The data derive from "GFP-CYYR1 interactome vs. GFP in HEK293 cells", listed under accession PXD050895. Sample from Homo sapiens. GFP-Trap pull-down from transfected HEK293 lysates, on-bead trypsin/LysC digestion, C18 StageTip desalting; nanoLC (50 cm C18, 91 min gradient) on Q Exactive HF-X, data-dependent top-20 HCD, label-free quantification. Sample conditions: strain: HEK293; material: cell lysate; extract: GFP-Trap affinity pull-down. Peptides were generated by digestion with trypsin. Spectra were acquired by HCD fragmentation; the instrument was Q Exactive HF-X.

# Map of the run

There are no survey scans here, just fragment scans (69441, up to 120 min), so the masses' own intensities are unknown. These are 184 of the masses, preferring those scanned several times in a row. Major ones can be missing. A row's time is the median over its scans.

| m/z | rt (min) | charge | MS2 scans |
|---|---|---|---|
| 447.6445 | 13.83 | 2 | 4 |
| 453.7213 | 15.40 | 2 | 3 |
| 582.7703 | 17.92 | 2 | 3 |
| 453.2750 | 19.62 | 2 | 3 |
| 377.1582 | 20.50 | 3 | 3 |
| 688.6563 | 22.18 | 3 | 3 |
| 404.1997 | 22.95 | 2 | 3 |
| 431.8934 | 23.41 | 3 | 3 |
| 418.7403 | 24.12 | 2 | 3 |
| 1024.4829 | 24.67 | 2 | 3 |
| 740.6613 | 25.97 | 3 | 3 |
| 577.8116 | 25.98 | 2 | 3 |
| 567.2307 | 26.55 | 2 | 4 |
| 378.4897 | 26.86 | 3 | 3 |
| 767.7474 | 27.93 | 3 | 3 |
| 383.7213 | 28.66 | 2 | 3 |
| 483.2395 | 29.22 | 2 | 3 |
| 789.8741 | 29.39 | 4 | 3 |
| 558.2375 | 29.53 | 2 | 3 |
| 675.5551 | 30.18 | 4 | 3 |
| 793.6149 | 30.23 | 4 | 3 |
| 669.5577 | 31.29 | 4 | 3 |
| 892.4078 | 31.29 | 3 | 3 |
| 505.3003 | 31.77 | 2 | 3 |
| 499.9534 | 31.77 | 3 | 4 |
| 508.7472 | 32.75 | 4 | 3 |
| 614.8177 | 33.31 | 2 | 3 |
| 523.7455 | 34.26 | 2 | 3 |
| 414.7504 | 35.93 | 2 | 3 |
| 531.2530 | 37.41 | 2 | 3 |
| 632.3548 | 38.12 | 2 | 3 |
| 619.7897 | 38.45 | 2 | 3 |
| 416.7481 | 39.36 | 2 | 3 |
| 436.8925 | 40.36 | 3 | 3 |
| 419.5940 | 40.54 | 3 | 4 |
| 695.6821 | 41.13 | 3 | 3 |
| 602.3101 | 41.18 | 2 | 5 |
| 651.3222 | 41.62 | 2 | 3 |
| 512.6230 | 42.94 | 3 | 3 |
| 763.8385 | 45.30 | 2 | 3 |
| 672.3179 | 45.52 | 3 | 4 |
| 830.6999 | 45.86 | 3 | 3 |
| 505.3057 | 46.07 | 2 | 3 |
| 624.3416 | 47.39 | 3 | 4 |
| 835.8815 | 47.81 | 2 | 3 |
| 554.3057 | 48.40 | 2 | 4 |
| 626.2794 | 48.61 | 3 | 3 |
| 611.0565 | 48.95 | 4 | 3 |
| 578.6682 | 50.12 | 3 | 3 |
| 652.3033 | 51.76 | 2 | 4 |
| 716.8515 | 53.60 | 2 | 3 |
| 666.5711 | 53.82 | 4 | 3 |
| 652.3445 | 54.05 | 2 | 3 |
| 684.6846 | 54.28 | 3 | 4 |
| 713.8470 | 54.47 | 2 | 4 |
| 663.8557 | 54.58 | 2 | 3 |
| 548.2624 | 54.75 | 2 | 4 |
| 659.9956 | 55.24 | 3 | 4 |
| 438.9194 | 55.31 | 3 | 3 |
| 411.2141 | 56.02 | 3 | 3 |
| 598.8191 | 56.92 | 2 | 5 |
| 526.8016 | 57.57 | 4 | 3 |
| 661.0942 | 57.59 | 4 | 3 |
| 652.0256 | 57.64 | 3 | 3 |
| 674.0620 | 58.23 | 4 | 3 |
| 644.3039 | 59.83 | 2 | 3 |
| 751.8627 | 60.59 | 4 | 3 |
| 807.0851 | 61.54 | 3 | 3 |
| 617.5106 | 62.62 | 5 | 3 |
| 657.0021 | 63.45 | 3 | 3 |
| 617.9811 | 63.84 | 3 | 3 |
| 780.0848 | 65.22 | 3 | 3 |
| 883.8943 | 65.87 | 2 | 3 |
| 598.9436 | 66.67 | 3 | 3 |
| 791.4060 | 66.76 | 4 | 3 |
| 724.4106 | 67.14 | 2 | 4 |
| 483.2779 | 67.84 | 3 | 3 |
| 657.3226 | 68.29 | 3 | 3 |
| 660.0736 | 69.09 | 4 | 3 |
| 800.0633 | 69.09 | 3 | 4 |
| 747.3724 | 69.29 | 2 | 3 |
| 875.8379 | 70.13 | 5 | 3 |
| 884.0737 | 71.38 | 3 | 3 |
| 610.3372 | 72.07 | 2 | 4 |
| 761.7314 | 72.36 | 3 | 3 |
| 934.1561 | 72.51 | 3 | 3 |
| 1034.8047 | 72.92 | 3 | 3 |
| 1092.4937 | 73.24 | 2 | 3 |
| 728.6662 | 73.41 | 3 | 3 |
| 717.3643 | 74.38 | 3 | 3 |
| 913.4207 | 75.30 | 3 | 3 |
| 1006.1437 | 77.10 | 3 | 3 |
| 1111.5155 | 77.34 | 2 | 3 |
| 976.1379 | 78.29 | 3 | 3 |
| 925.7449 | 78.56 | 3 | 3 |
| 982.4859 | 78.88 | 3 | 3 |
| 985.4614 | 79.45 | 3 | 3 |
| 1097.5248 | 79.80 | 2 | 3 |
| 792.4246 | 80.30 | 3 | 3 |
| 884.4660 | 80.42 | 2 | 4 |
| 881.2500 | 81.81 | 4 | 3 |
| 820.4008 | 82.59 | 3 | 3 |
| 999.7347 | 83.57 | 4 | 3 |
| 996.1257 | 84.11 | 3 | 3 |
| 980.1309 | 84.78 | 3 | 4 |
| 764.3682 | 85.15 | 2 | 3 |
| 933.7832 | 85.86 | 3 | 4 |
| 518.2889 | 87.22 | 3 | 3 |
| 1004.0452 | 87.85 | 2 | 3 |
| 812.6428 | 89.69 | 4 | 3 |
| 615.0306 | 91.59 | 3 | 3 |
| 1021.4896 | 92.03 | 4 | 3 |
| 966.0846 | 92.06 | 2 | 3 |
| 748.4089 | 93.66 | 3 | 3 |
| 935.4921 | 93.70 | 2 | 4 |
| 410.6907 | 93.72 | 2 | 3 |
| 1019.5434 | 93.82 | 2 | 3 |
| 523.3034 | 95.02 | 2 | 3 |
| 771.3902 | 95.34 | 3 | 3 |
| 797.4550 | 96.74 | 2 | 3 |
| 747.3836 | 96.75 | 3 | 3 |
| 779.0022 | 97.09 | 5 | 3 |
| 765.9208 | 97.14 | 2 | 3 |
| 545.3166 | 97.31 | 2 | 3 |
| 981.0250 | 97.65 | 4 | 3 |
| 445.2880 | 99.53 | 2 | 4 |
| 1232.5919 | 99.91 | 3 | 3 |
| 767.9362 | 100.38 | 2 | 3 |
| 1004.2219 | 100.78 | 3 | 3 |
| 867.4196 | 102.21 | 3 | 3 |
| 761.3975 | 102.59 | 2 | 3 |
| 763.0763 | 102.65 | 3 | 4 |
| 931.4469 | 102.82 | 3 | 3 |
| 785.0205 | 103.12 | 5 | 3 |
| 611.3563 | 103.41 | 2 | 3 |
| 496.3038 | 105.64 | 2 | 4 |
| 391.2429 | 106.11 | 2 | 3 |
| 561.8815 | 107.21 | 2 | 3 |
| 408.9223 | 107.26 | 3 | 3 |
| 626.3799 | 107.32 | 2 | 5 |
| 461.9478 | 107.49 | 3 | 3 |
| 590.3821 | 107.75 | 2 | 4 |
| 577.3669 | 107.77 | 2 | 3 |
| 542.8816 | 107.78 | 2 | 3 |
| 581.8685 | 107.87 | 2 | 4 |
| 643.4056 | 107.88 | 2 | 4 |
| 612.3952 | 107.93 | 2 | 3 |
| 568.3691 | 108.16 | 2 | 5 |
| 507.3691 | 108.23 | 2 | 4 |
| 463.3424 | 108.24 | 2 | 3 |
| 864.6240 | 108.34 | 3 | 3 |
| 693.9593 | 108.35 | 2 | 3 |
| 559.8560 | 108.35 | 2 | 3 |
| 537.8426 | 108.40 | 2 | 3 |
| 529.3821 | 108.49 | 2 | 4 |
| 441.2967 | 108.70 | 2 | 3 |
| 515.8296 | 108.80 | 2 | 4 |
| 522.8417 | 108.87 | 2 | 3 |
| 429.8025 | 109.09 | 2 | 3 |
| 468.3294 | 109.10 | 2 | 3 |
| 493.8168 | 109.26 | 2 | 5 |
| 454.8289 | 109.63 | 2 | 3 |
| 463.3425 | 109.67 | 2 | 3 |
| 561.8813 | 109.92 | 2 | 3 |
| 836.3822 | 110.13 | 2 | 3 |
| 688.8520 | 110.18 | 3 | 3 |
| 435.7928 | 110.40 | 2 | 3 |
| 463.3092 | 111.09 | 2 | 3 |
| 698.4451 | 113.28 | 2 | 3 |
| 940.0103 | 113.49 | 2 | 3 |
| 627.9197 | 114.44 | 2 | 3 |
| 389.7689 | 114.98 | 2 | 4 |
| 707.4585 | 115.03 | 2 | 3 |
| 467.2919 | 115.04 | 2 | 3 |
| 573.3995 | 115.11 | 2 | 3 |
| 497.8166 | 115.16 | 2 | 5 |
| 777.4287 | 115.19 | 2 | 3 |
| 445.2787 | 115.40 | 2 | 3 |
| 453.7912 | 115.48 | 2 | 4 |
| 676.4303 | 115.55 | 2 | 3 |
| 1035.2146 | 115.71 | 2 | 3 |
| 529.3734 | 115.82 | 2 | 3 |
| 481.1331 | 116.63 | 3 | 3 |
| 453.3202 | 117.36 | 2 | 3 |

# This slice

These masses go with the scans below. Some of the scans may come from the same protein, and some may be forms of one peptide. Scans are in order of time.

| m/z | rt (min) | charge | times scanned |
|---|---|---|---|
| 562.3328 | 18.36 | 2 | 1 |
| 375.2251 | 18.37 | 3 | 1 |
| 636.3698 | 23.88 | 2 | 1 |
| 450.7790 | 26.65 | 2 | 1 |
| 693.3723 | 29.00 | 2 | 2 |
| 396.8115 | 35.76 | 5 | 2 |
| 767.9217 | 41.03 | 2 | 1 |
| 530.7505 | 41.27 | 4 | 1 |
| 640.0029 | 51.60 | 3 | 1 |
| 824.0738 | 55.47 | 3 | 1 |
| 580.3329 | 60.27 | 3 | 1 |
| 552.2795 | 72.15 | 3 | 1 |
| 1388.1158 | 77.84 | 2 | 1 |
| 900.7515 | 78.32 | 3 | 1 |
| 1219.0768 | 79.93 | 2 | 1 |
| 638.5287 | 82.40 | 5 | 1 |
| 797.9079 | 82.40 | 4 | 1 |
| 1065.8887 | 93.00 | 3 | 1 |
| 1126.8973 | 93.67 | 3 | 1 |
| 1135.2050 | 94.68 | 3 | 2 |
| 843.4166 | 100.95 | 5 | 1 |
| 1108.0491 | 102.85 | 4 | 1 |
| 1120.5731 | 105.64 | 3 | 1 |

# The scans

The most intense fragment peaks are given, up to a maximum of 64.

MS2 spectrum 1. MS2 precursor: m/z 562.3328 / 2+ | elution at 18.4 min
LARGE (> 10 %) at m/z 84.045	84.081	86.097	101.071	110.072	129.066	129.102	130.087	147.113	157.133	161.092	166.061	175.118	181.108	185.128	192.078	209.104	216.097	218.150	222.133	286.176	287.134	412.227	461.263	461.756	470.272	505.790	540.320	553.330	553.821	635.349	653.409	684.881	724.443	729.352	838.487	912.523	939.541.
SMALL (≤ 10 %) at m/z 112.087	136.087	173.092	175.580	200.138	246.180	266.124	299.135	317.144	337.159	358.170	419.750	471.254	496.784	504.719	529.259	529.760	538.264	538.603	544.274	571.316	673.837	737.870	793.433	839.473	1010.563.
Sequence: IATNALKGHAK [99%]
From: 2',5'-phosphodiesterase 12 (PDE12, Q6L8Q7)
Fragment matches: 147.11 y1 +K, 218.15 y2 +A, 412.23 y4 +GH, 540.32 y5 +K, 653.41 y6 +L, 724.44 y7 +A, 838.49 y8 +N, 419.75 y8++, 939.54 y9 +T, 470.27 y9++, 1010.56 y10 +A, 505.79 y10++, 185.13 b2 +IA, 286.18 b3 +T, 471.25 b5 +NA, 129.10 y1-H2O, 130.09 y1-NH3, 200.14 y2-H2O, 461.26 y9-H2O++, 461.76 y9-NH3++, 496.78 y10-H2O++, 157.13 a2, 553.33 prec-H2O++, 553.82 prec-NH3++, 173.09 internal-AT, 181.11 internal-HA-CO, 209.10 internal-HA, 216.10 internal-TN, 266.12 internal-GHA, 287.13 internal-ATN, 358.17 internal-ATNA, 84.08 immonium K-NH3, 86.10 immonium L/I, 110.07 immonium H

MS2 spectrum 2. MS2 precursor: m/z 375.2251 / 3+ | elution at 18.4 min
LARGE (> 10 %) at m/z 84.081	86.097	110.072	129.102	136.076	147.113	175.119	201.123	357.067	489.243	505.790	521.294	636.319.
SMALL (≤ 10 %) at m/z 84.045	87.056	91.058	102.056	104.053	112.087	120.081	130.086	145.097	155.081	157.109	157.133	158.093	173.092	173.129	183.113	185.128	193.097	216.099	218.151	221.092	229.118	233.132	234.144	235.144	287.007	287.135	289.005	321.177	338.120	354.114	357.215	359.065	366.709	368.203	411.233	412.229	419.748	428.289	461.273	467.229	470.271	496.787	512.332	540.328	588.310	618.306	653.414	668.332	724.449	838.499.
Same neutral mass as scan 1, in a different charge state and at about the same time. Recurring here: scan 1's y4, y5, y6, y7, y8, y8++, y9++ and y10++.
Sequence: IATNALKGHAK [99%]
From: 2',5'-phosphodiesterase 12 (PDE12, Q6L8Q7)
Fragment matches: 147.11 y1 +K, 218.15 y2 +A, 412.23 y4 +GH, 540.33 y5 +K, 653.41 y6 +L, 724.45 y7 +A, 838.50 y8 +N, 419.75 y8++, 470.27 y9++ +T, 505.79 y10++ +A, 185.13 b2 +IA, 129.10 y1-H2O, 130.09 y1-NH3, 201.12 y2-NH3, 411.23 y8-NH3++, 461.27 y9-H2O++, 496.79 y10-H2O++, 157.13 a2, 145.10 internal-AT-CO, 155.08 internal-AT-H2O, 173.09 internal-AT, 216.10 internal-TN, 287.14 internal-ATN, 84.08 immonium K-NH3, 86.10 immonium L/I, 87.06 immonium N, 110.07 immonium H

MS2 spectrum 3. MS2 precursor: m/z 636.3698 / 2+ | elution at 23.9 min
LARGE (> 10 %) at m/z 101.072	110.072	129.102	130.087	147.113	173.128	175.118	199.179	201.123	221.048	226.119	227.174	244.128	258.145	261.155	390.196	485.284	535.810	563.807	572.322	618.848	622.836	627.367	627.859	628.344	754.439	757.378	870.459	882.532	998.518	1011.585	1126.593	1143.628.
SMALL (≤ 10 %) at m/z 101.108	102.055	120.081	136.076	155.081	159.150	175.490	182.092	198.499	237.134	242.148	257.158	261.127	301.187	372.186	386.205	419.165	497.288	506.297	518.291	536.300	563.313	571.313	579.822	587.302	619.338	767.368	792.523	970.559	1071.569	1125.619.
Sequence: ILERLEKENK [99%]
From: Dynamin-like GTPase OPA1, mitochondrial (OPA1, O60313)
Fragment matches: 147.11 y1 +K, 261.16 y2 +N, 390.20 y3 +E, 518.29 y4 +K, 579.82 y9++, 227.17 b2 +IL, 754.44 b6, 882.53 b7 +K, 1011.59 b8 +E, 506.30 b8++, 1125.62 b9 +N, 563.31 b9++, 129.10 y1-H2O, 130.09 y1-NH3, 244.13 y2-NH3, 372.19 y3-H2O, 571.31 y9-NH3++, 497.29 b8-H2O++, 199.18 a2, 627.37 prec-H2O++, 627.86 prec-NH3++, 258.15 internal-EK, 101.11 immonium K, 102.06 immonium E

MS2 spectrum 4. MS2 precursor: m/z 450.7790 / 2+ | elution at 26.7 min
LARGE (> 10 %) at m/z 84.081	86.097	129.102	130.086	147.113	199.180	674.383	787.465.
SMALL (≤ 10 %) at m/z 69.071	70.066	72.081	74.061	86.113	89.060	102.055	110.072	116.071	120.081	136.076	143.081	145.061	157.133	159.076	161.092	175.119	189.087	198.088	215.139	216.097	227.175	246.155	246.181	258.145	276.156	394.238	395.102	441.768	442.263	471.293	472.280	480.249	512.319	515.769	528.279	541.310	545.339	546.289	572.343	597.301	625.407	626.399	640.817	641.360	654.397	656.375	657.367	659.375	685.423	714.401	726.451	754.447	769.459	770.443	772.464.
Compared with scan 3, the neutral mass is about 371.18 Da lighter. The peaks in common include scan 3's b2, b6 and y1. Shifted by that mass, divided by the ion's charge: that scan's y9++ to 394.24 (y6++ here).
Sequence: ILERLEK [98%]
From: Dynamin-like GTPase OPA1, mitochondrial (OPA1, O60313) (or a close relative)
Fragment matches: 147.11 y1 +K, 276.16 y2 +E, 545.34 y4 +RL, 674.38 y5 +E, 787.47 y6 +L, 394.24 y6++, 227.18 b2 +IL, 512.32 b4 +ER, 625.41 b5 +L, 754.45 b6 +E, 129.10 y1-H2O, 130.09 y1-NH3, 258.15 y2-H2O, 656.38 y5-H2O, 769.46 y6-H2O, 770.44 y6-NH3, 199.18 a2, 726.45 a6, 442.26 prec-NH3++, 528.28 internal-ERLE, 84.08 immonium K-NH3, 86.10 immonium L/I, 102.06 immonium E

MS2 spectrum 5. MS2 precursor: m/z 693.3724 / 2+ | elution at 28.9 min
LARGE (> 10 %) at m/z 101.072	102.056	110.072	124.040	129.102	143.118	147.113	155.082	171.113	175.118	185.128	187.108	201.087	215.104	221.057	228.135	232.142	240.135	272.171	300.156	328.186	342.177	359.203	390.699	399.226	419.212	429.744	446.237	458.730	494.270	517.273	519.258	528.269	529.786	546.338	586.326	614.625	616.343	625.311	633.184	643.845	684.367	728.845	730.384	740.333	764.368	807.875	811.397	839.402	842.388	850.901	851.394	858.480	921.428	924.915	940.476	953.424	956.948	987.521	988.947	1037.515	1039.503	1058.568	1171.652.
Sequence: VDLAEKNVASPSR [99%]
From: Dynamin-like GTPase OPA1, mitochondrial (OPA1, O60313)
Fragment matches: 175.12 y1 +R, 359.20 y3 +PS, 446.24 y4 +S, 517.27 y5 +A, 616.34 y6 +V, 730.38 y7 +N, 858.48 y8 +K, 429.74 y8++, 987.52 y9 +E, 494.27 y9++, 1058.57 y10 +A, 529.79 y10++, 1171.65 y11 +L, 586.33 y11++, 643.85 y12++ +D, 215.10 b2 +VD, 328.19 b3 +L, 399.23 b4 +A, 528.27 b5 +E, 342.18 y3-NH3, 300.16 y6-NH3++, 187.11 a2, 684.37 prec-H2O++, 143.12 internal-VA-CO, 171.11 internal-VA, 185.13 internal-LA, 201.09 internal-AE, 102.06 immonium E
Probable co-eluting peptide: AGPAKEQEPMPTVDSHEPR (3+, m/z 692.67): 272.17 y2, 625.31 y5, 740.33 y6, 811.40 b8, 839.40 y7

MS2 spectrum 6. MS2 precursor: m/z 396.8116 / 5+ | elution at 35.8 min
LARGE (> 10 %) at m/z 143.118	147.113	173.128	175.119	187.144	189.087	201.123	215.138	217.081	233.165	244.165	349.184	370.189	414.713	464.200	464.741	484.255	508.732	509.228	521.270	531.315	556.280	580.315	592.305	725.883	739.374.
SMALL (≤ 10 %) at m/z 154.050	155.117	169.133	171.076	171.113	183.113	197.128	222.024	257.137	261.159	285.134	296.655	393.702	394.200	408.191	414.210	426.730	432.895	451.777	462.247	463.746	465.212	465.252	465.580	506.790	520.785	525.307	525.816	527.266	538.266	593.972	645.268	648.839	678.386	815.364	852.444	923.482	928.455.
Sequence: VTLSEGPHHVALFKDSSR [99%]
From: Dynamin-like GTPase OPA1, mitochondrial (OPA1, O60313)
Fragment matches: 175.12 y1 +R, 349.18 y3 +SS, 592.31 y5 +KD, 296.66 y5++, 739.37 y6 +F, 370.19 y6++, 852.44 y7 +L, 426.73 y7++, 923.48 y8 +A, 462.25 y8++, 580.32 y10++ +HV, 648.84 y11++ +H, 432.90 y11+++, 465.25 y12+++ +P, 725.88 y13++ +G, 484.26 y13+++, 527.27 y14+++ +E, 556.28 y15+++ +S, 593.97 y16+++ +L, 201.12 b2 +VT, 183.11 b2-H2O, 173.13 a2

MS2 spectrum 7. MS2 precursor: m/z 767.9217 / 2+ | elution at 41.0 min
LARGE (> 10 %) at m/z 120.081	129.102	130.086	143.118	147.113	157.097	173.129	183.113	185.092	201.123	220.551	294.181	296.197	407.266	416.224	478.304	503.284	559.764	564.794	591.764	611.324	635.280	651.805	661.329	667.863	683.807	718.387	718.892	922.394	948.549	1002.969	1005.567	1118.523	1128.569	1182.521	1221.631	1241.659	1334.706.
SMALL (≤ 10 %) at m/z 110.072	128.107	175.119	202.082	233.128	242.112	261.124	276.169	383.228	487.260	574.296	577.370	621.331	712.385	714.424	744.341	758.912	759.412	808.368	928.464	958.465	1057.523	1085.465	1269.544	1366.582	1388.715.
Relative to scan 6, this peptide measures about 445.19 Da lighter. Shared peaks include that scan's b2. Shifted by that mass, divided by the ion's charge: scan 6's y5 to 147.11 (y1 here), y6 to 294.18 (y2 here), y13++ to 503.28 (y9++ here).
Sequence: VTLSEGPHHVALFK [99%]
From: Dynamin-like GTPase OPA1, mitochondrial (OPA1, O60313)
Fragment matches: 147.11 y1 +K, 294.18 y2 +F, 407.27 y3 +L, 478.30 y4 +A, 577.37 y5 +V, 714.42 y6 +H, 948.55 y8 +PH, 1005.57 y9 +G, 503.28 y9++, 1221.63 y11 +SE, 611.32 y11++, 1334.71 y12 +L, 667.86 y12++, 718.39 y13++ +T, 201.12 b2 +VT, 958.47 b9, 1057.52 b10 +V, 1128.57 b11 +A, 564.79 b11++, 1241.66 b12 +L, 621.33 b12++, 1388.72 b13 +F, 129.10 y1-H2O, 130.09 y1-NH3, 276.17 y2-H2O, 183.11 b2-H2O, 296.20 b3-H2O, 383.23 b4-H2O, 173.13 a2, 758.91 prec-H2O++, 759.41 prec-NH3++, 110.07 immonium H, 120.08 immonium F, 718.89 y13++ 13C
Probable co-eluting peptide: GLPSPYNM[Oxidation]SSAPGSR (2+, m/z 768.86): 175.12 y1, 416.22 y4, 487.26 y5, 574.30 y6, 661.33 y7, 1085.47 y10, 1182.52 y11, 1269.54 y12

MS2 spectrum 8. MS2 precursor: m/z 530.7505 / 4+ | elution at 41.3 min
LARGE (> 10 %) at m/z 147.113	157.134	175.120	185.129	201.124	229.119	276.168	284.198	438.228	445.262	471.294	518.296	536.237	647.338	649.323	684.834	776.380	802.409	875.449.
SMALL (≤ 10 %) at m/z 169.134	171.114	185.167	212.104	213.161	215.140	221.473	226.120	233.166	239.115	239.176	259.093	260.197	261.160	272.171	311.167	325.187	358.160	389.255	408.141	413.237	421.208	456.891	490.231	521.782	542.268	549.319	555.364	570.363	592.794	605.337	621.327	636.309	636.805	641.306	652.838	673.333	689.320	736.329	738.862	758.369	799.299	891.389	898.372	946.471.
Sequence: KYEDICPSTHNM[Oxidation]DVPNIK [99%]
From: Eukaryotic translation initiation factor 5A-1 (EIF5A, P63241) (or a close relative)
Fragment matches: 147.11 y1 +K, 260.20 y2 +I, 471.29 y4 +PN, 570.36 y5 +V, 946.47 y8 +NM[Oxidation]D, 542.27 y9++ +H, 592.79 y10++ +T, 636.31 y11++ +S, 684.83 y12++ +P, 456.89 y12+++, 421.21 b3 +KYE, 536.24 b4 +D, 649.32 b5 +I, 652.84 y12-CH4SO++, 621.33 a5, 636.81 y11++ 13C

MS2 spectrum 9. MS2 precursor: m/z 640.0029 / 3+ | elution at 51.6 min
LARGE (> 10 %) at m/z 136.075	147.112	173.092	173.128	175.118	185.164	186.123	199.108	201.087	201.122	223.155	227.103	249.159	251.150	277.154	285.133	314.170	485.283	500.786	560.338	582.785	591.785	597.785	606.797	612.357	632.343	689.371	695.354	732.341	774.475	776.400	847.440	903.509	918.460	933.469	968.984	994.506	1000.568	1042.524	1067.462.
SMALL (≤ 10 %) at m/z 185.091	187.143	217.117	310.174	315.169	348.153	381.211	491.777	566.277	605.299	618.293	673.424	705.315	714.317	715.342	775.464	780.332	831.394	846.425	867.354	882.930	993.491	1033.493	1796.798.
Sequence: NVKEGCTVSPETISLNVK [90%]
From: Dynamin-like GTPase OPA1, mitochondrial (OPA1, O60313)
Fragment matches: 147.11 y1 +K, 560.34 y5, 673.42 y6 +I, 774.48 y7 +T, 903.51 y8 +E, 1000.57 y9 +P, 500.79 y9++, 732.34 b7, 831.39 b8 +V, 491.78 y9-H2O++, 714.32 b7-H2O, 186.12 a2

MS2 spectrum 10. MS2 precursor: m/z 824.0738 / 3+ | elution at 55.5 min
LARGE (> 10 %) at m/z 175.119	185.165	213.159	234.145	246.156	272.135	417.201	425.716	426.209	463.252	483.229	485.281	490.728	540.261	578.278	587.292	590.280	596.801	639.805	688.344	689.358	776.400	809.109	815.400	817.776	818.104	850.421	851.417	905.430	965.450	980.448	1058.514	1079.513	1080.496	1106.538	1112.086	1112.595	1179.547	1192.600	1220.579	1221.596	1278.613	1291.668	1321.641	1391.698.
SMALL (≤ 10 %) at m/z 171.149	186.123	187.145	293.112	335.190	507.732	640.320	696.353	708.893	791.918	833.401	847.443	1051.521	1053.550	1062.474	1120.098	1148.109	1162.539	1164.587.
Sequence: RDPAFTYEVIVVDDGSKDQTSK [99%]
From: Dolichyl-phosphate beta-glucosyltransferase (ALG5, Q9Y673)
Fragment matches: 234.15 y2 +SK, 335.19 y3 +T, 463.25 y4 +Q, 578.28 y5 +D, 850.42 y8 +GSK, 425.72 y8++, 965.45 y9 +D, 483.23 y9++, 1179.55 y11 +VD, 590.28 y11++, 1278.61 y12 +V, 639.81 y12++, 1391.70 y13 +I, 696.35 y13++, 1051.52 y19++, 272.14 b2 +RD, 587.29 b5 +PAF, 688.34 b6 +T, 426.21 b7++ +Y, 980.45 b8 +E, 490.73 b8++, 1079.51 b9 +V, 540.26 b9++, 1192.60 b10 +I, 596.80 b10++, 1291.67 b11 +V, 1162.54 b21++, 833.40 b7-H2O, 417.20 b7-H2O++, 1062.47 b9-NH3, 185.17 internal-VI-CO, 213.16 internal-VI, 293.11 internal-YE

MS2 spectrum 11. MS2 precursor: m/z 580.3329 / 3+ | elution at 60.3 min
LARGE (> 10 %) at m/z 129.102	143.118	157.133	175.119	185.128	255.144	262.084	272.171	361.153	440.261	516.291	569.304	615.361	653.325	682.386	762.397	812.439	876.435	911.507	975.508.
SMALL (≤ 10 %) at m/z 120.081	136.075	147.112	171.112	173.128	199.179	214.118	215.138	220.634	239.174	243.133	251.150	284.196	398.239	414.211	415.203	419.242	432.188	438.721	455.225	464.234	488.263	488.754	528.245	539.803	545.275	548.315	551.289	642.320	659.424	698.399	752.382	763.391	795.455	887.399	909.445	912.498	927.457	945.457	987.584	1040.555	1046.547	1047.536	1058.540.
Sequence: LRYLILGSAVGGGYTAK [90%]
From: Dynamin-like GTPase OPA1, mitochondrial (OPA1, O60313)
Fragment matches: 147.11 y1 +K, 653.33 y7, 752.38 y8 +V, 659.42 b5, 987.58 b9, 129.10 y1-H2O, 136.08 immonium Y
Probable co-eluting peptide: IHYLDTTTLIEPAPR (3+, m/z 580.65): 175.12 y1, 251.15 b2, 272.17 y2, 414.21 b3, 440.26 y4, 569.30 y5, 642.32 b5, 682.39 y6, 945.46 b8, 1058.54 b9

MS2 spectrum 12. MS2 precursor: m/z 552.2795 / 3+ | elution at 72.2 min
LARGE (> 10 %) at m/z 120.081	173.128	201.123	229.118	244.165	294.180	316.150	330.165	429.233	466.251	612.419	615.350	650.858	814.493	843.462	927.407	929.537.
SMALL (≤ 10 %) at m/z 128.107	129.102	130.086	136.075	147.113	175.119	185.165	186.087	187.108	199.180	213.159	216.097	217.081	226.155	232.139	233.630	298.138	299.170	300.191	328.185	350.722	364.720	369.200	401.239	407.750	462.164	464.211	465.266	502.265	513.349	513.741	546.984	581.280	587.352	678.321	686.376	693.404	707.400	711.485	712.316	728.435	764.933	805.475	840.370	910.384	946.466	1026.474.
Sequence: SIVTDLVSQMDPHGR [99%]
From: Dynamin-like GTPase OPA1, mitochondrial (OPA1, O60313)
Fragment matches: 175.12 y1 +R, 232.14 y2 +G, 369.20 y3 +H, 466.25 y4 +P, 233.63 y4++, 581.28 y5 +D, 712.32 y6 +M, 840.37 y7 +Q, 927.41 y8 +S, 464.21 y8++, 1026.47 y9 +V, 513.74 y9++, 678.32 y12++ +TDL, 201.12 b2 +SI, 300.19 b3 +V, 401.24 b4 +T, 910.38 y8-NH3, 173.13 a2, 185.17 internal-IV-CO, 187.11 internal-VS, 213.16 internal-IV, 216.10 internal-SQ, 217.08 internal-TD, 229.12 internal-DL, 298.14 internal-VTD-H2O, 316.15 internal-VTD, 328.19 internal-DLV, 330.17 internal-TDL, 429.23 internal-IVTD, 462.16 internal-SQMD

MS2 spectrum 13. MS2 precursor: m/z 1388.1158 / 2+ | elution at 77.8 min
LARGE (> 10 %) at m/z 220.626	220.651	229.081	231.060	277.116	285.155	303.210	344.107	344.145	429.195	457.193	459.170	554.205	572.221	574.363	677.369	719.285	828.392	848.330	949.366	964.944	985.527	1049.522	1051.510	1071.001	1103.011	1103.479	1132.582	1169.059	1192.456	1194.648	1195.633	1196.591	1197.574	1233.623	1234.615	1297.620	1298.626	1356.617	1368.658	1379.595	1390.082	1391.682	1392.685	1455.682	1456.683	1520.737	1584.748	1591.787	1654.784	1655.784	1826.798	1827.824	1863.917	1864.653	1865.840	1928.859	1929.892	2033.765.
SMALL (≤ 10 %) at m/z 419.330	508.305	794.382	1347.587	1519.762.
Sequence: [Acetyl]-ADDLDFETGDAGASATFPM[Oxidation]QCSALRK [99%]
From: Eukaryotic translation initiation factor 5A-1 (EIF5A, P63241) (or a close relative)
Fragment matches: 303.21 y2 +RK, 574.36 y5 +SAL, 677.37 y6 +C, 1049.52 y9 +PM[Oxidation]Q, 1196.59 y10 +F, 1297.62 y11 +T, 1368.66 y12 +A, 1455.68 y13 +S, 1654.78 y16 +AGA, 229.08 b2 +[Acetyl]-AD, 344.11 b3 +D, 457.19 b4 +L, 572.22 b5 +D, 719.29 b6 +F, 848.33 b7 +E, 949.37 b8 +T, 1192.46 b11 +GDA, 1132.58 y10-CH4SO, 1519.76 y15-CH4SO, 554.21 b5-H2O, 429.20 a4, 1379.60 prec-NH3++, 231.06 internal-DD, 277.12 internal-FE, 344.15 internal-DDL, 459.17 internal-DDLD, 1298.63 y11 13C, 1456.68 y13 13C, 1655.78 y16 13C

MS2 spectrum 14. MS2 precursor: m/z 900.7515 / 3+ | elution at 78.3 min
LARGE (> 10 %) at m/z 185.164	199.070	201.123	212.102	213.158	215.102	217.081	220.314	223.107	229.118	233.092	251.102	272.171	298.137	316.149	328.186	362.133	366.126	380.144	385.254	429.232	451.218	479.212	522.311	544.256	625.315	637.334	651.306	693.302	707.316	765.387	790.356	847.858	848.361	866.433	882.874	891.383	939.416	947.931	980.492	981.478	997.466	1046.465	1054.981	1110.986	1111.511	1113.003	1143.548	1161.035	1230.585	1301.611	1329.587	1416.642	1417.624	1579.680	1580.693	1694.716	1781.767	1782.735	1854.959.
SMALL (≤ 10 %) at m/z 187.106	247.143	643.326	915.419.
Sequence: YSEVLDVLSDYDASYNTQDHLPR [99%]
From: Dynamin-like GTPase OPA1, mitochondrial (OPA1, O60313)
Fragment matches: 272.17 y2 +PR, 385.25 y3 +L, 522.31 y4 +H, 637.33 y5 +D, 765.39 y6 +Q, 866.43 y7 +T, 980.49 y8 +N, 1143.55 y9 +Y, 1230.59 y10 +S, 1301.61 y11 +A, 651.31 y11++, 1416.64 y12 +D, 1579.68 y13 +Y, 790.36 y13++, 1694.72 y14 +D, 847.86 y14++, 1781.77 y15 +S, 891.38 y15++, 947.93 y16++ +L, 997.47 y17++ +V, 1054.98 y18++ +D, 1111.51 y19++ +L, 1161.04 y20++ +V, 251.10 b2 +YS, 380.14 b3 +E, 479.21 b4 +V, 707.32 b6 +LD, 882.87 y15-NH3++, 939.42 y16-NH3++, 1046.47 y18-NH3++, 233.09 b2-H2O, 362.13 b3-H2O, 223.11 a2, 451.22 a4, 185.16 internal-VL-CO, 187.11 internal-DV-CO, 199.07 internal-SE-H2O, 201.12 internal-LS, 213.16 internal-VL, 215.10 internal-DV, 217.08 internal-SE, 229.12 internal-EV, 298.14 internal-SEV-H2O, 316.15 internal-SEV, 328.19 internal-VLD, 366.13 internal-SDY, 429.23 internal-SEVL, 848.36 y14++ 13C, 1580.69 y13 13C

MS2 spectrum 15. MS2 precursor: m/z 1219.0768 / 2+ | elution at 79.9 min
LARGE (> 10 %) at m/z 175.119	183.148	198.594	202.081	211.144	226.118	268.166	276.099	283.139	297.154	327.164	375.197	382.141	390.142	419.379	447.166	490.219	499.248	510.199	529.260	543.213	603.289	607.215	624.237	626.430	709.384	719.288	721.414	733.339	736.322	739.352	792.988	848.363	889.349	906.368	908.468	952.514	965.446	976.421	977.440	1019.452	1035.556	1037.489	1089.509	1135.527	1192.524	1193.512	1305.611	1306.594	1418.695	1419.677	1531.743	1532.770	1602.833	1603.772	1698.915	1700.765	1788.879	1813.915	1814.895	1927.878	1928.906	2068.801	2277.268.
Sequence: AYM[Oxidation]QNPNAIILCIQDGSVDAER [99%]
From: Dynamin-like GTPase OPA1, mitochondrial (OPA1, O60313)
Fragment matches: 175.12 y1 +R, 375.20 y3 +AE, 490.22 y4 +D, 733.34 y7 +GSV, 848.36 y8 +D, 976.42 y9 +Q, 1089.51 y10 +I, 1192.52 y11 +C, 1305.61 y12 +L, 1418.70 y13 +I, 1531.74 y14 +I, 1602.83 y15 +A, 1813.92 y17 +PN, 382.14 b3 +AYM[Oxidation], 510.20 b4 +Q, 624.24 b5 +N, 906.37 b8 +PNA, 1019.45 b9 +I, 607.22 b5-NH3, 889.35 b8-NH3, 283.14 internal-PNA, 390.14 internal-M[Oxidation]QN

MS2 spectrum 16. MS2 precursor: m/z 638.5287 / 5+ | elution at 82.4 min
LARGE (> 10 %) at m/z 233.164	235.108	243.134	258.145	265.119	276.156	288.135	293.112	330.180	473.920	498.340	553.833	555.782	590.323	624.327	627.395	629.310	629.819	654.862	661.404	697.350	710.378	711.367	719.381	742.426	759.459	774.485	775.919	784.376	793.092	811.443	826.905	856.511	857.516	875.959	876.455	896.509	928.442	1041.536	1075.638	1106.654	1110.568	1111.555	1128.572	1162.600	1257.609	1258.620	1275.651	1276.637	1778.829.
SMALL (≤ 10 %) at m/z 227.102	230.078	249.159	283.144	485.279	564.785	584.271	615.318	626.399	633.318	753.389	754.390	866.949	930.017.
Sequence: FSLLSQHDISFYEALESDPLHKELLEK [99%]
From: 2',5'-phosphodiesterase 12 (PDE12, Q6L8Q7)
Fragment matches: 276.16 y2 +EK, 759.46 y6, 896.51 y7 +H, 1106.65 y9 +PL, 553.83 y9++, 654.86 y11++ +SD, 719.38 y12++ +E, 775.92 y13++ +L, 811.44 y14++ +A, 875.96 y15++ +E, 754.39 y19+++, 235.11 b2 +FS, 928.44 b8, 1041.54 b9 +I, 1128.57 b10 +S, 564.79 b10++, 1275.65 b11 +F, 784.38 b13++ +YE, 258.15 y2-H2O, 742.43 y6-NH3, 710.38 y12-H2O++, 866.95 y15-H2O++, 330.18 b3-H2O, 1110.57 b10-H2O, 1111.56 b10-NH3, 555.78 b10-H2O++, 1257.61 b11-H2O, 1258.62 b11-NH3, 629.31 b11-H2O++, 629.82 b11-NH3++, 243.13 internal-LE, 265.12 internal-YE-CO, 293.11 internal-YE, 876.46 y15++ 13C

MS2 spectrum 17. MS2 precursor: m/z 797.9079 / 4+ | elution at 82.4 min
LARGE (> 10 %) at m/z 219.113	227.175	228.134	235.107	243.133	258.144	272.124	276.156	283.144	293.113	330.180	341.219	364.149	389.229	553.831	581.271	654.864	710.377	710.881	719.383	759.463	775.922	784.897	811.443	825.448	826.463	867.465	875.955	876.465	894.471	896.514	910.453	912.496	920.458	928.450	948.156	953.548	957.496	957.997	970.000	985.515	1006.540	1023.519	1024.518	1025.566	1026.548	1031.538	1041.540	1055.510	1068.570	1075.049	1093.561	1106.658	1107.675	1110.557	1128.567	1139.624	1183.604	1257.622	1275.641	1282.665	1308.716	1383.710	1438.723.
Same neutral mass as scan 16, at another charge and at about the same time. Shared peaks include scan 16's y7, y9, y9++, y11++, y12++, y13++, y14++ and y15++.
Sequence: FSLLSQHDISFYEALESDPLHKELLEK [99%]
From: 2',5'-phosphodiesterase 12 (PDE12, Q6L8Q7)
Fragment matches: 276.16 y2 +EK, 759.46 y6, 896.51 y7 +H, 1106.66 y9 +PL, 553.83 y9++, 1308.72 y11 +SD, 654.86 y11++, 719.38 y12++ +E, 775.92 y13++ +L, 811.44 y14++ +A, 875.96 y15++ +E, 957.50 y16++ +Y, 985.52 y25+++, 235.11 b2 +FS, 928.45 b8, 1041.54 b9 +I, 1128.57 b10 +S, 1275.64 b11 +F, 1438.72 b12 +Y, 258.14 y2-H2O, 710.38 y12-H2O++, 710.88 y12-NH3++, 867.47 y15-NH3++, 330.18 b3-H2O, 910.45 b8-H2O, 1023.52 b9-H2O, 1024.52 b9-NH3, 1110.56 b10-H2O, 1257.62 b11-H2O, 227.18 internal-LL, 243.13 internal-LE, 293.11 internal-YE, 364.15 internal-YEA, 958.00 y16++ 13C

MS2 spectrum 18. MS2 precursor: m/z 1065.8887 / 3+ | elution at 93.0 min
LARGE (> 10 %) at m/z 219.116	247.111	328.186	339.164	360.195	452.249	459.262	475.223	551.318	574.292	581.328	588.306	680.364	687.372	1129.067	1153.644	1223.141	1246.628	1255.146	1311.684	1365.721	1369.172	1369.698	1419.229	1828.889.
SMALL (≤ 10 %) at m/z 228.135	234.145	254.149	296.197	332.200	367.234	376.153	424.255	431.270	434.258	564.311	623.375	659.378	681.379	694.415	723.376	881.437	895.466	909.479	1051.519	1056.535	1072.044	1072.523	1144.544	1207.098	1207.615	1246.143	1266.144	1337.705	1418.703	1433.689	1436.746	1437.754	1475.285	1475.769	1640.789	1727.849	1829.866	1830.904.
Sequence: M[Oxidation]VLVDLPGVINTVTSGM[Oxidation]APDTKETIFSISK [99%]
From: Dynamin-like GTPase OPA1, mitochondrial (OPA1, O60313)
Fragment matches: 234.15 y2 +SK, 434.26 y4 +SI, 581.33 y5 +F, 694.42 y6 +I, 1153.64 y10, 1365.72 y12 +PD, 1436.75 y13 +A, 1640.79 y15 +GM[Oxidation], 1727.85 y16 +S, 1828.89 y17 +T, 1072.04 y20++ +NTV, 1255.15 y24++, 1311.68 y25++ +L, 1475.29 y28++ +LVD, 247.11 b2 +M[Oxidation]V, 360.20 b3 +L, 459.26 b4 +V, 574.29 b5 +D, 687.37 b6 +L, 1830.90 b18, 564.31 y5-NH3, 1223.14 y24-CH4SO++, 1246.14 y24-H2O++, 1246.63 y24-NH3++, 296.20 b3-CH4SO, 623.38 b6-CH4SO, 219.12 a2, 332.20 a3, 431.27 a4, 659.38 a6, 228.14 internal-IN, 254.15 internal-PGV, 328.19 internal-LVD, 367.23 internal-LPGV, 1437.75 y13 13C

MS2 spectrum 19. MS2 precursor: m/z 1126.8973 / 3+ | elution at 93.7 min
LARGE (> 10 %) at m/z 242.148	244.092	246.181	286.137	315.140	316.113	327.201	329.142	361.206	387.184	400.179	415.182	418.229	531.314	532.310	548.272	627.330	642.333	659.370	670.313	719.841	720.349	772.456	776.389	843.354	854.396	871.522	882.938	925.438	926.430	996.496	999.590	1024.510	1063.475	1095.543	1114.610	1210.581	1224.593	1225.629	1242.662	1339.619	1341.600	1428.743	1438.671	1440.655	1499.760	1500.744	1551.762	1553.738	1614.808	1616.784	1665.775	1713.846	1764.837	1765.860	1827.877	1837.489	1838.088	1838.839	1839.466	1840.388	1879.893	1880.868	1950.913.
Sequence: LYYREEAVAEDVLNVDAWQDGAVLQIGDVK [99%]
From: 2',5'-phosphodiesterase 12 (PDE12, Q6L8Q7)
Fragment matches: 246.18 y2 +VK, 361.21 y3 +D, 418.23 y4 +G, 531.31 y5 +I, 659.37 y6 +Q, 772.46 y7 +L, 871.52 y8 +V, 999.59 y10 +GA, 1114.61 y11 +D, 1242.66 y12 +Q, 1428.74 y13 +W, 1499.76 y14 +A, 1614.81 y15 +D, 854.40 b6, 925.44 b7 +A, 1024.51 b8 +V, 1095.54 b9 +A, 548.27 b9++, 1224.59 b10 +E, 1339.62 b11 +D, 670.31 b11++, 1438.67 b12 +V, 719.84 b12++, 1551.76 b13 +L, 776.39 b13++, 882.94 b15++ +NV, 1879.89 b16 +D, 1950.91 b17 +A, 1616.78 b29++, 642.33 y6-NH3, 1225.63 y12-NH3, 1500.74 b27-H2O++, 242.15 internal-LQ, 244.09 internal-QD, 286.14 internal-VDA, 316.11 internal-AED, 327.20 internal-VLN, 329.14 internal-NVD, 400.18 internal-NVDA, 415.18 internal-VAED, 720.35 b12++ 13C

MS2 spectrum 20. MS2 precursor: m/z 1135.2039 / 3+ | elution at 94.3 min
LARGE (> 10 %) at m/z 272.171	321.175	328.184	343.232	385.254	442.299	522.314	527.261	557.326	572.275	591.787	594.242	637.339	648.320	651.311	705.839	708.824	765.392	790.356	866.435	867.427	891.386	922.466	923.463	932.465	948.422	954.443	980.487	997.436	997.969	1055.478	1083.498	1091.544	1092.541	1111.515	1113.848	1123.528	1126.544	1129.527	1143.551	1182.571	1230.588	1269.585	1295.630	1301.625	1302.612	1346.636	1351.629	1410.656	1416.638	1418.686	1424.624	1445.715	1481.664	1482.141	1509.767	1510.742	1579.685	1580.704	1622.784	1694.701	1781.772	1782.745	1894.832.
Relative to scan 14, the neutral mass is about 703.36 Da heavier. Shared peaks include that scan's y11++, y12, y13, y13++, y14, y15, y15++ and y19++. Moved by the same mass: that scan's b2 to 954.44 (b8 here), b3 to 1083.50 (b9 here), b4 to 1182.57 (b10 here), b6 to 1410.66 (b12 here).
Sequence: KSLIDM[Oxidation]YSEVLDVLSDYDASYNTQDHLPR [99%]
From: Dynamin-like GTPase OPA1, mitochondrial (OPA1, O60313)
Fragment matches: 272.17 y2 +PR, 385.25 y3 +L, 522.31 y4 +H, 637.34 y5 +D, 765.39 y6 +Q, 866.44 y7 +T, 980.49 y8 +N, 1143.55 y9 +Y, 572.28 y9++, 1230.59 y10 +S, 1301.63 y11 +A, 651.31 y11++, 1416.64 y12 +D, 708.82 y12++, 1579.69 y13 +Y, 790.36 y13++, 1694.70 y14 +D, 1781.77 y15 +S, 891.39 y15++, 1894.83 y16 +L, 1111.52 y19++ +LDV, 1481.66 y25++, 442.30 b4, 557.33 b5 +D, 867.43 b7 +M[Oxidation]Y, 954.44 b8 +S, 1083.50 b9 +E, 1182.57 b10 +V, 591.79 b10++, 1295.63 b11 +L, 648.32 b11++, 1410.66 b12 +D, 705.84 b12++, 1509.77 b13 +V, 1269.59 b22++, 1126.54 y9-NH3, 1129.53 prec-NH3+++, 328.18 internal-VLD

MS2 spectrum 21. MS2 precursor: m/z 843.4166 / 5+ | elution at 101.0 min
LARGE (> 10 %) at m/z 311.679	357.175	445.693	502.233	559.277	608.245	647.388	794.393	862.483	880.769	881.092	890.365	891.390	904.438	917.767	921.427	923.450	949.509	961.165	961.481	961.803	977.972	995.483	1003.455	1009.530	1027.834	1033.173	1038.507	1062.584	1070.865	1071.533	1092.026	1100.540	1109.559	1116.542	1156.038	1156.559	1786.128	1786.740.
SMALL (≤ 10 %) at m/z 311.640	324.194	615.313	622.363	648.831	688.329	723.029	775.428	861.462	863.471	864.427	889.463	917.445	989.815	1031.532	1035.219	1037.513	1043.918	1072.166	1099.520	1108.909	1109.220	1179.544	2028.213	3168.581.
Sequence: AYMQNPNAIILCIQDGSVDAERSIVTDLVSQMDPHGRR [60%]
From: Dynamin-like GTPase OPA1, mitochondrial (OPA1, O60313), if the peptide is right
Fragment matches: 622.36 y5, 311.68 y5++, 723.03 y19+++, 794.39 y21+++ +VD, 880.77 y24+++ +DGS, 923.45 y25+++ +Q, 995.48 y27+++ +CI, 1033.17 y28+++ +L, 1070.87 y29+++ +I, 608.25 b5, 1003.46 b9, 1116.54 b10 +I, 1099.52 b10-NH3, 357.18 internal-IQD

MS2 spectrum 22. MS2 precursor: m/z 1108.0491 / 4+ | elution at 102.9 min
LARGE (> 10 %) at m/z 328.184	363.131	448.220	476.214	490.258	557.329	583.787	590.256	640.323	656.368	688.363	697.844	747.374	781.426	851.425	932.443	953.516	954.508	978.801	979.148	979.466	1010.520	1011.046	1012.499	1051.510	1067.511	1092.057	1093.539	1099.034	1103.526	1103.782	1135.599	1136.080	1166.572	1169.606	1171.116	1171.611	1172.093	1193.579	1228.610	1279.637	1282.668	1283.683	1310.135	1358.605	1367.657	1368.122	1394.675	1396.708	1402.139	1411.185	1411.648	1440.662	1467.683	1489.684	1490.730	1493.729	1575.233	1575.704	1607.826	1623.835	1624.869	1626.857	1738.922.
Sequence: KSLIDMYSEVLDVLSDYDASYNTQDHLPRVVVVGDQSAGK as its M+2 isotope [90%]
From: Dynamin-like GTPase OPA1, mitochondrial (OPA1, O60313)
Fragment matches: 490.26 y5, 656.37 y13++, 781.43 y15++ +HL, 953.52 y18++ +TQD, 1010.52 y19++ +N, 1092.06 y20++ +Y, 1135.60 y21++ +S, 1171.12 y22++ +A, 1228.61 y23++ +D, 1310.14 y24++ +Y, 1367.66 y25++ +D, 1411.19 y26++ +S, 1467.68 y27++ +L, 978.80 y27+++, 557.33 b5, 688.36 b6 +M, 851.43 b7 +Y, 1067.51 b9 +SE, 1166.57 b10 +V, 583.79 b10++, 1279.64 b11 +L, 640.32 b11++, 1394.68 b12 +D, 697.84 b12++, 1493.73 b13 +V, 747.37 b13++, 1402.14 y26-H2O++, 328.18 internal-VLD, 1171.61 y22++ 13C

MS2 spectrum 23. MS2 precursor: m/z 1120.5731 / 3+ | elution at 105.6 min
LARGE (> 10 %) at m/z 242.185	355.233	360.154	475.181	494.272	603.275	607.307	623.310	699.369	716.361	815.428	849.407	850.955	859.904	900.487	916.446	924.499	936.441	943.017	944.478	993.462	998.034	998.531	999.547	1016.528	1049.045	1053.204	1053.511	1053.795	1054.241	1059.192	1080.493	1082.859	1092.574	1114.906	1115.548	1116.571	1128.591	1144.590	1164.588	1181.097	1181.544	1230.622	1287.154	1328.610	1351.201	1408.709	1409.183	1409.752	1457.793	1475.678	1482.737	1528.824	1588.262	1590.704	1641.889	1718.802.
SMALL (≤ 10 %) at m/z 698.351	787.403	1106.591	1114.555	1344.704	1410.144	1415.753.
Sequence: LAPDFDKIVESLSLLKDFFTSGSPEETAFR [99%]
From: Dynamin-like GTPase OPA1, mitochondrial (OPA1, O60313)
Fragment matches: 494.27 y4, 623.31 y5 +E, 849.41 y7 +PE, 936.44 y8 +S, 993.46 y9 +G, 1080.49 y10 +S, 1181.54 y11 +T, 1328.61 y12 +F, 1475.68 y13 +F, 1590.70 y14 +D, 1718.80 y15 +K, 859.90 y15++, 916.45 y16++ +L, 1116.57 y20++, 1181.10 y21++ +E, 1230.62 y22++ +V, 1287.15 y23++ +I, 1351.20 y24++ +K, 1408.71 y25++ +D, 1059.19 y28+++ +PDF, 787.40 b7, 900.49 b8 +I, 999.55 b9 +V, 1128.59 b10 +E, 1415.75 b13 +SLS, 1528.82 b14 +L, 1641.89 b15 +L, 943.02 b17++ +KD, 699.37 b13-H2O++, 1114.56 prec-H2O+++, 1114.91 prec-NH3+++, 242.19 internal-KI, 360.15 internal-PDF, 475.18 internal-PDFD, 603.28 internal-PDFDK, 716.36 internal-PDFDKI

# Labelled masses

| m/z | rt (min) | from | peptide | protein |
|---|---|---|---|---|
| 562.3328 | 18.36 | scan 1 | IATNALKGHAK | PDE12 |
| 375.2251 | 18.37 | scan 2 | IATNALKGHAK | PDE12 |
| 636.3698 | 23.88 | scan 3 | ILERLEKENK | OPA1 |
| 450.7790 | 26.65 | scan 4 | ILERLEK | OPA1 (or a close relative) |
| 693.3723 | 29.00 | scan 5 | VDLAEKNVASPSR | OPA1 |
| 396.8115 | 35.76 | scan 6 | VTLSEGPHHVALFKDSSR | OPA1 |
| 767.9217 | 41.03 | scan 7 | VTLSEGPHHVALFK | OPA1 |
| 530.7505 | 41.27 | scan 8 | KYEDICPSTHNM[Oxidation]DVPNIK | EIF5A (or a close relative) |
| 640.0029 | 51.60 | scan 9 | NVKEGCTVSPETISLNVK | OPA1 |
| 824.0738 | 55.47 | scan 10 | RDPAFTYEVIVVDDGSKDQTSK | ALG5 |
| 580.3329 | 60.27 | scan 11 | LRYLILGSAVGGGYTAK | OPA1 |
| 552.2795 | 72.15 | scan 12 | SIVTDLVSQMDPHGR | OPA1 |
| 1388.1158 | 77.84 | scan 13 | [Acetyl]-ADDLDFETGDAGASATFPM[Oxidation]QCSALRK | EIF5A (or a close relative) |
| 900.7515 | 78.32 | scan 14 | YSEVLDVLSDYDASYNTQDHLPR | OPA1 |
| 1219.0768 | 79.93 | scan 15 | AYM[Oxidation]QNPNAIILCIQDGSVDAER | OPA1 |
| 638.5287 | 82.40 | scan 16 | FSLLSQHDISFYEALESDPLHKELLEK | PDE12 |
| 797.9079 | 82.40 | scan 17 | FSLLSQHDISFYEALESDPLHKELLEK | PDE12 |
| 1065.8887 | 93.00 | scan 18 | M[Oxidation]VLVDLPGVINTVTSGM[Oxidation]APDTKETIFSISK | OPA1 |
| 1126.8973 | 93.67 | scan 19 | LYYREEAVAEDVLNVDAWQDGAVLQIGDVK | PDE12 |
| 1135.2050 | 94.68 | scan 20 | KSLIDM[Oxidation]YSEVLDVLSDYDASYNTQDHLPR | OPA1 |
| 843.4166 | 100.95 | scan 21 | AYMQNPNAIILCIQDGSVDAERSIVTDLVSQMDPHGRR (uncertain) | OPA1, if the peptide is right |
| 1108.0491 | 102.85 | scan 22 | KSLIDMYSEVLDVLSDYDASYNTQDHLPRVVVVGDQSAGK as its M+2 isotope | OPA1 |
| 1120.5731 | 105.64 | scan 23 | LAPDFDKIVESLSLLKDFFTSGSPEETAFR | OPA1 |

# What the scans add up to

- Scans 1, 2, 16, 17 and 19: 3 peptides of 2',5'-phosphodiesterase 12 (PDE12, Q6L8Q7). These scans cover residues 78-88, 125-154 and 391-417 of its 609 residues.
- Scans 3, 4, 5, 6, 7, 9, 11, 12, 14, 15, 18, 20, 22 and 23: 14 peptides of Dynamin-like GTPase OPA1, mitochondrial (OPA1, O60313). These scans cover residues 100-116, 165-194, 232-241, 262-301, 329-346, 370-387, 394-460 and 469-481 of its 960 residues. 1 of the peptides could also come from a close relative. Scan 21 may belong here too.
- Scans 8 and 13: 2 peptides of Eukaryotic translation initiation factor 5A-1 (EIF5A, P63241). These scans cover residues 2-27 and 68-85 of its 154 residues. Each could also come from a close relative.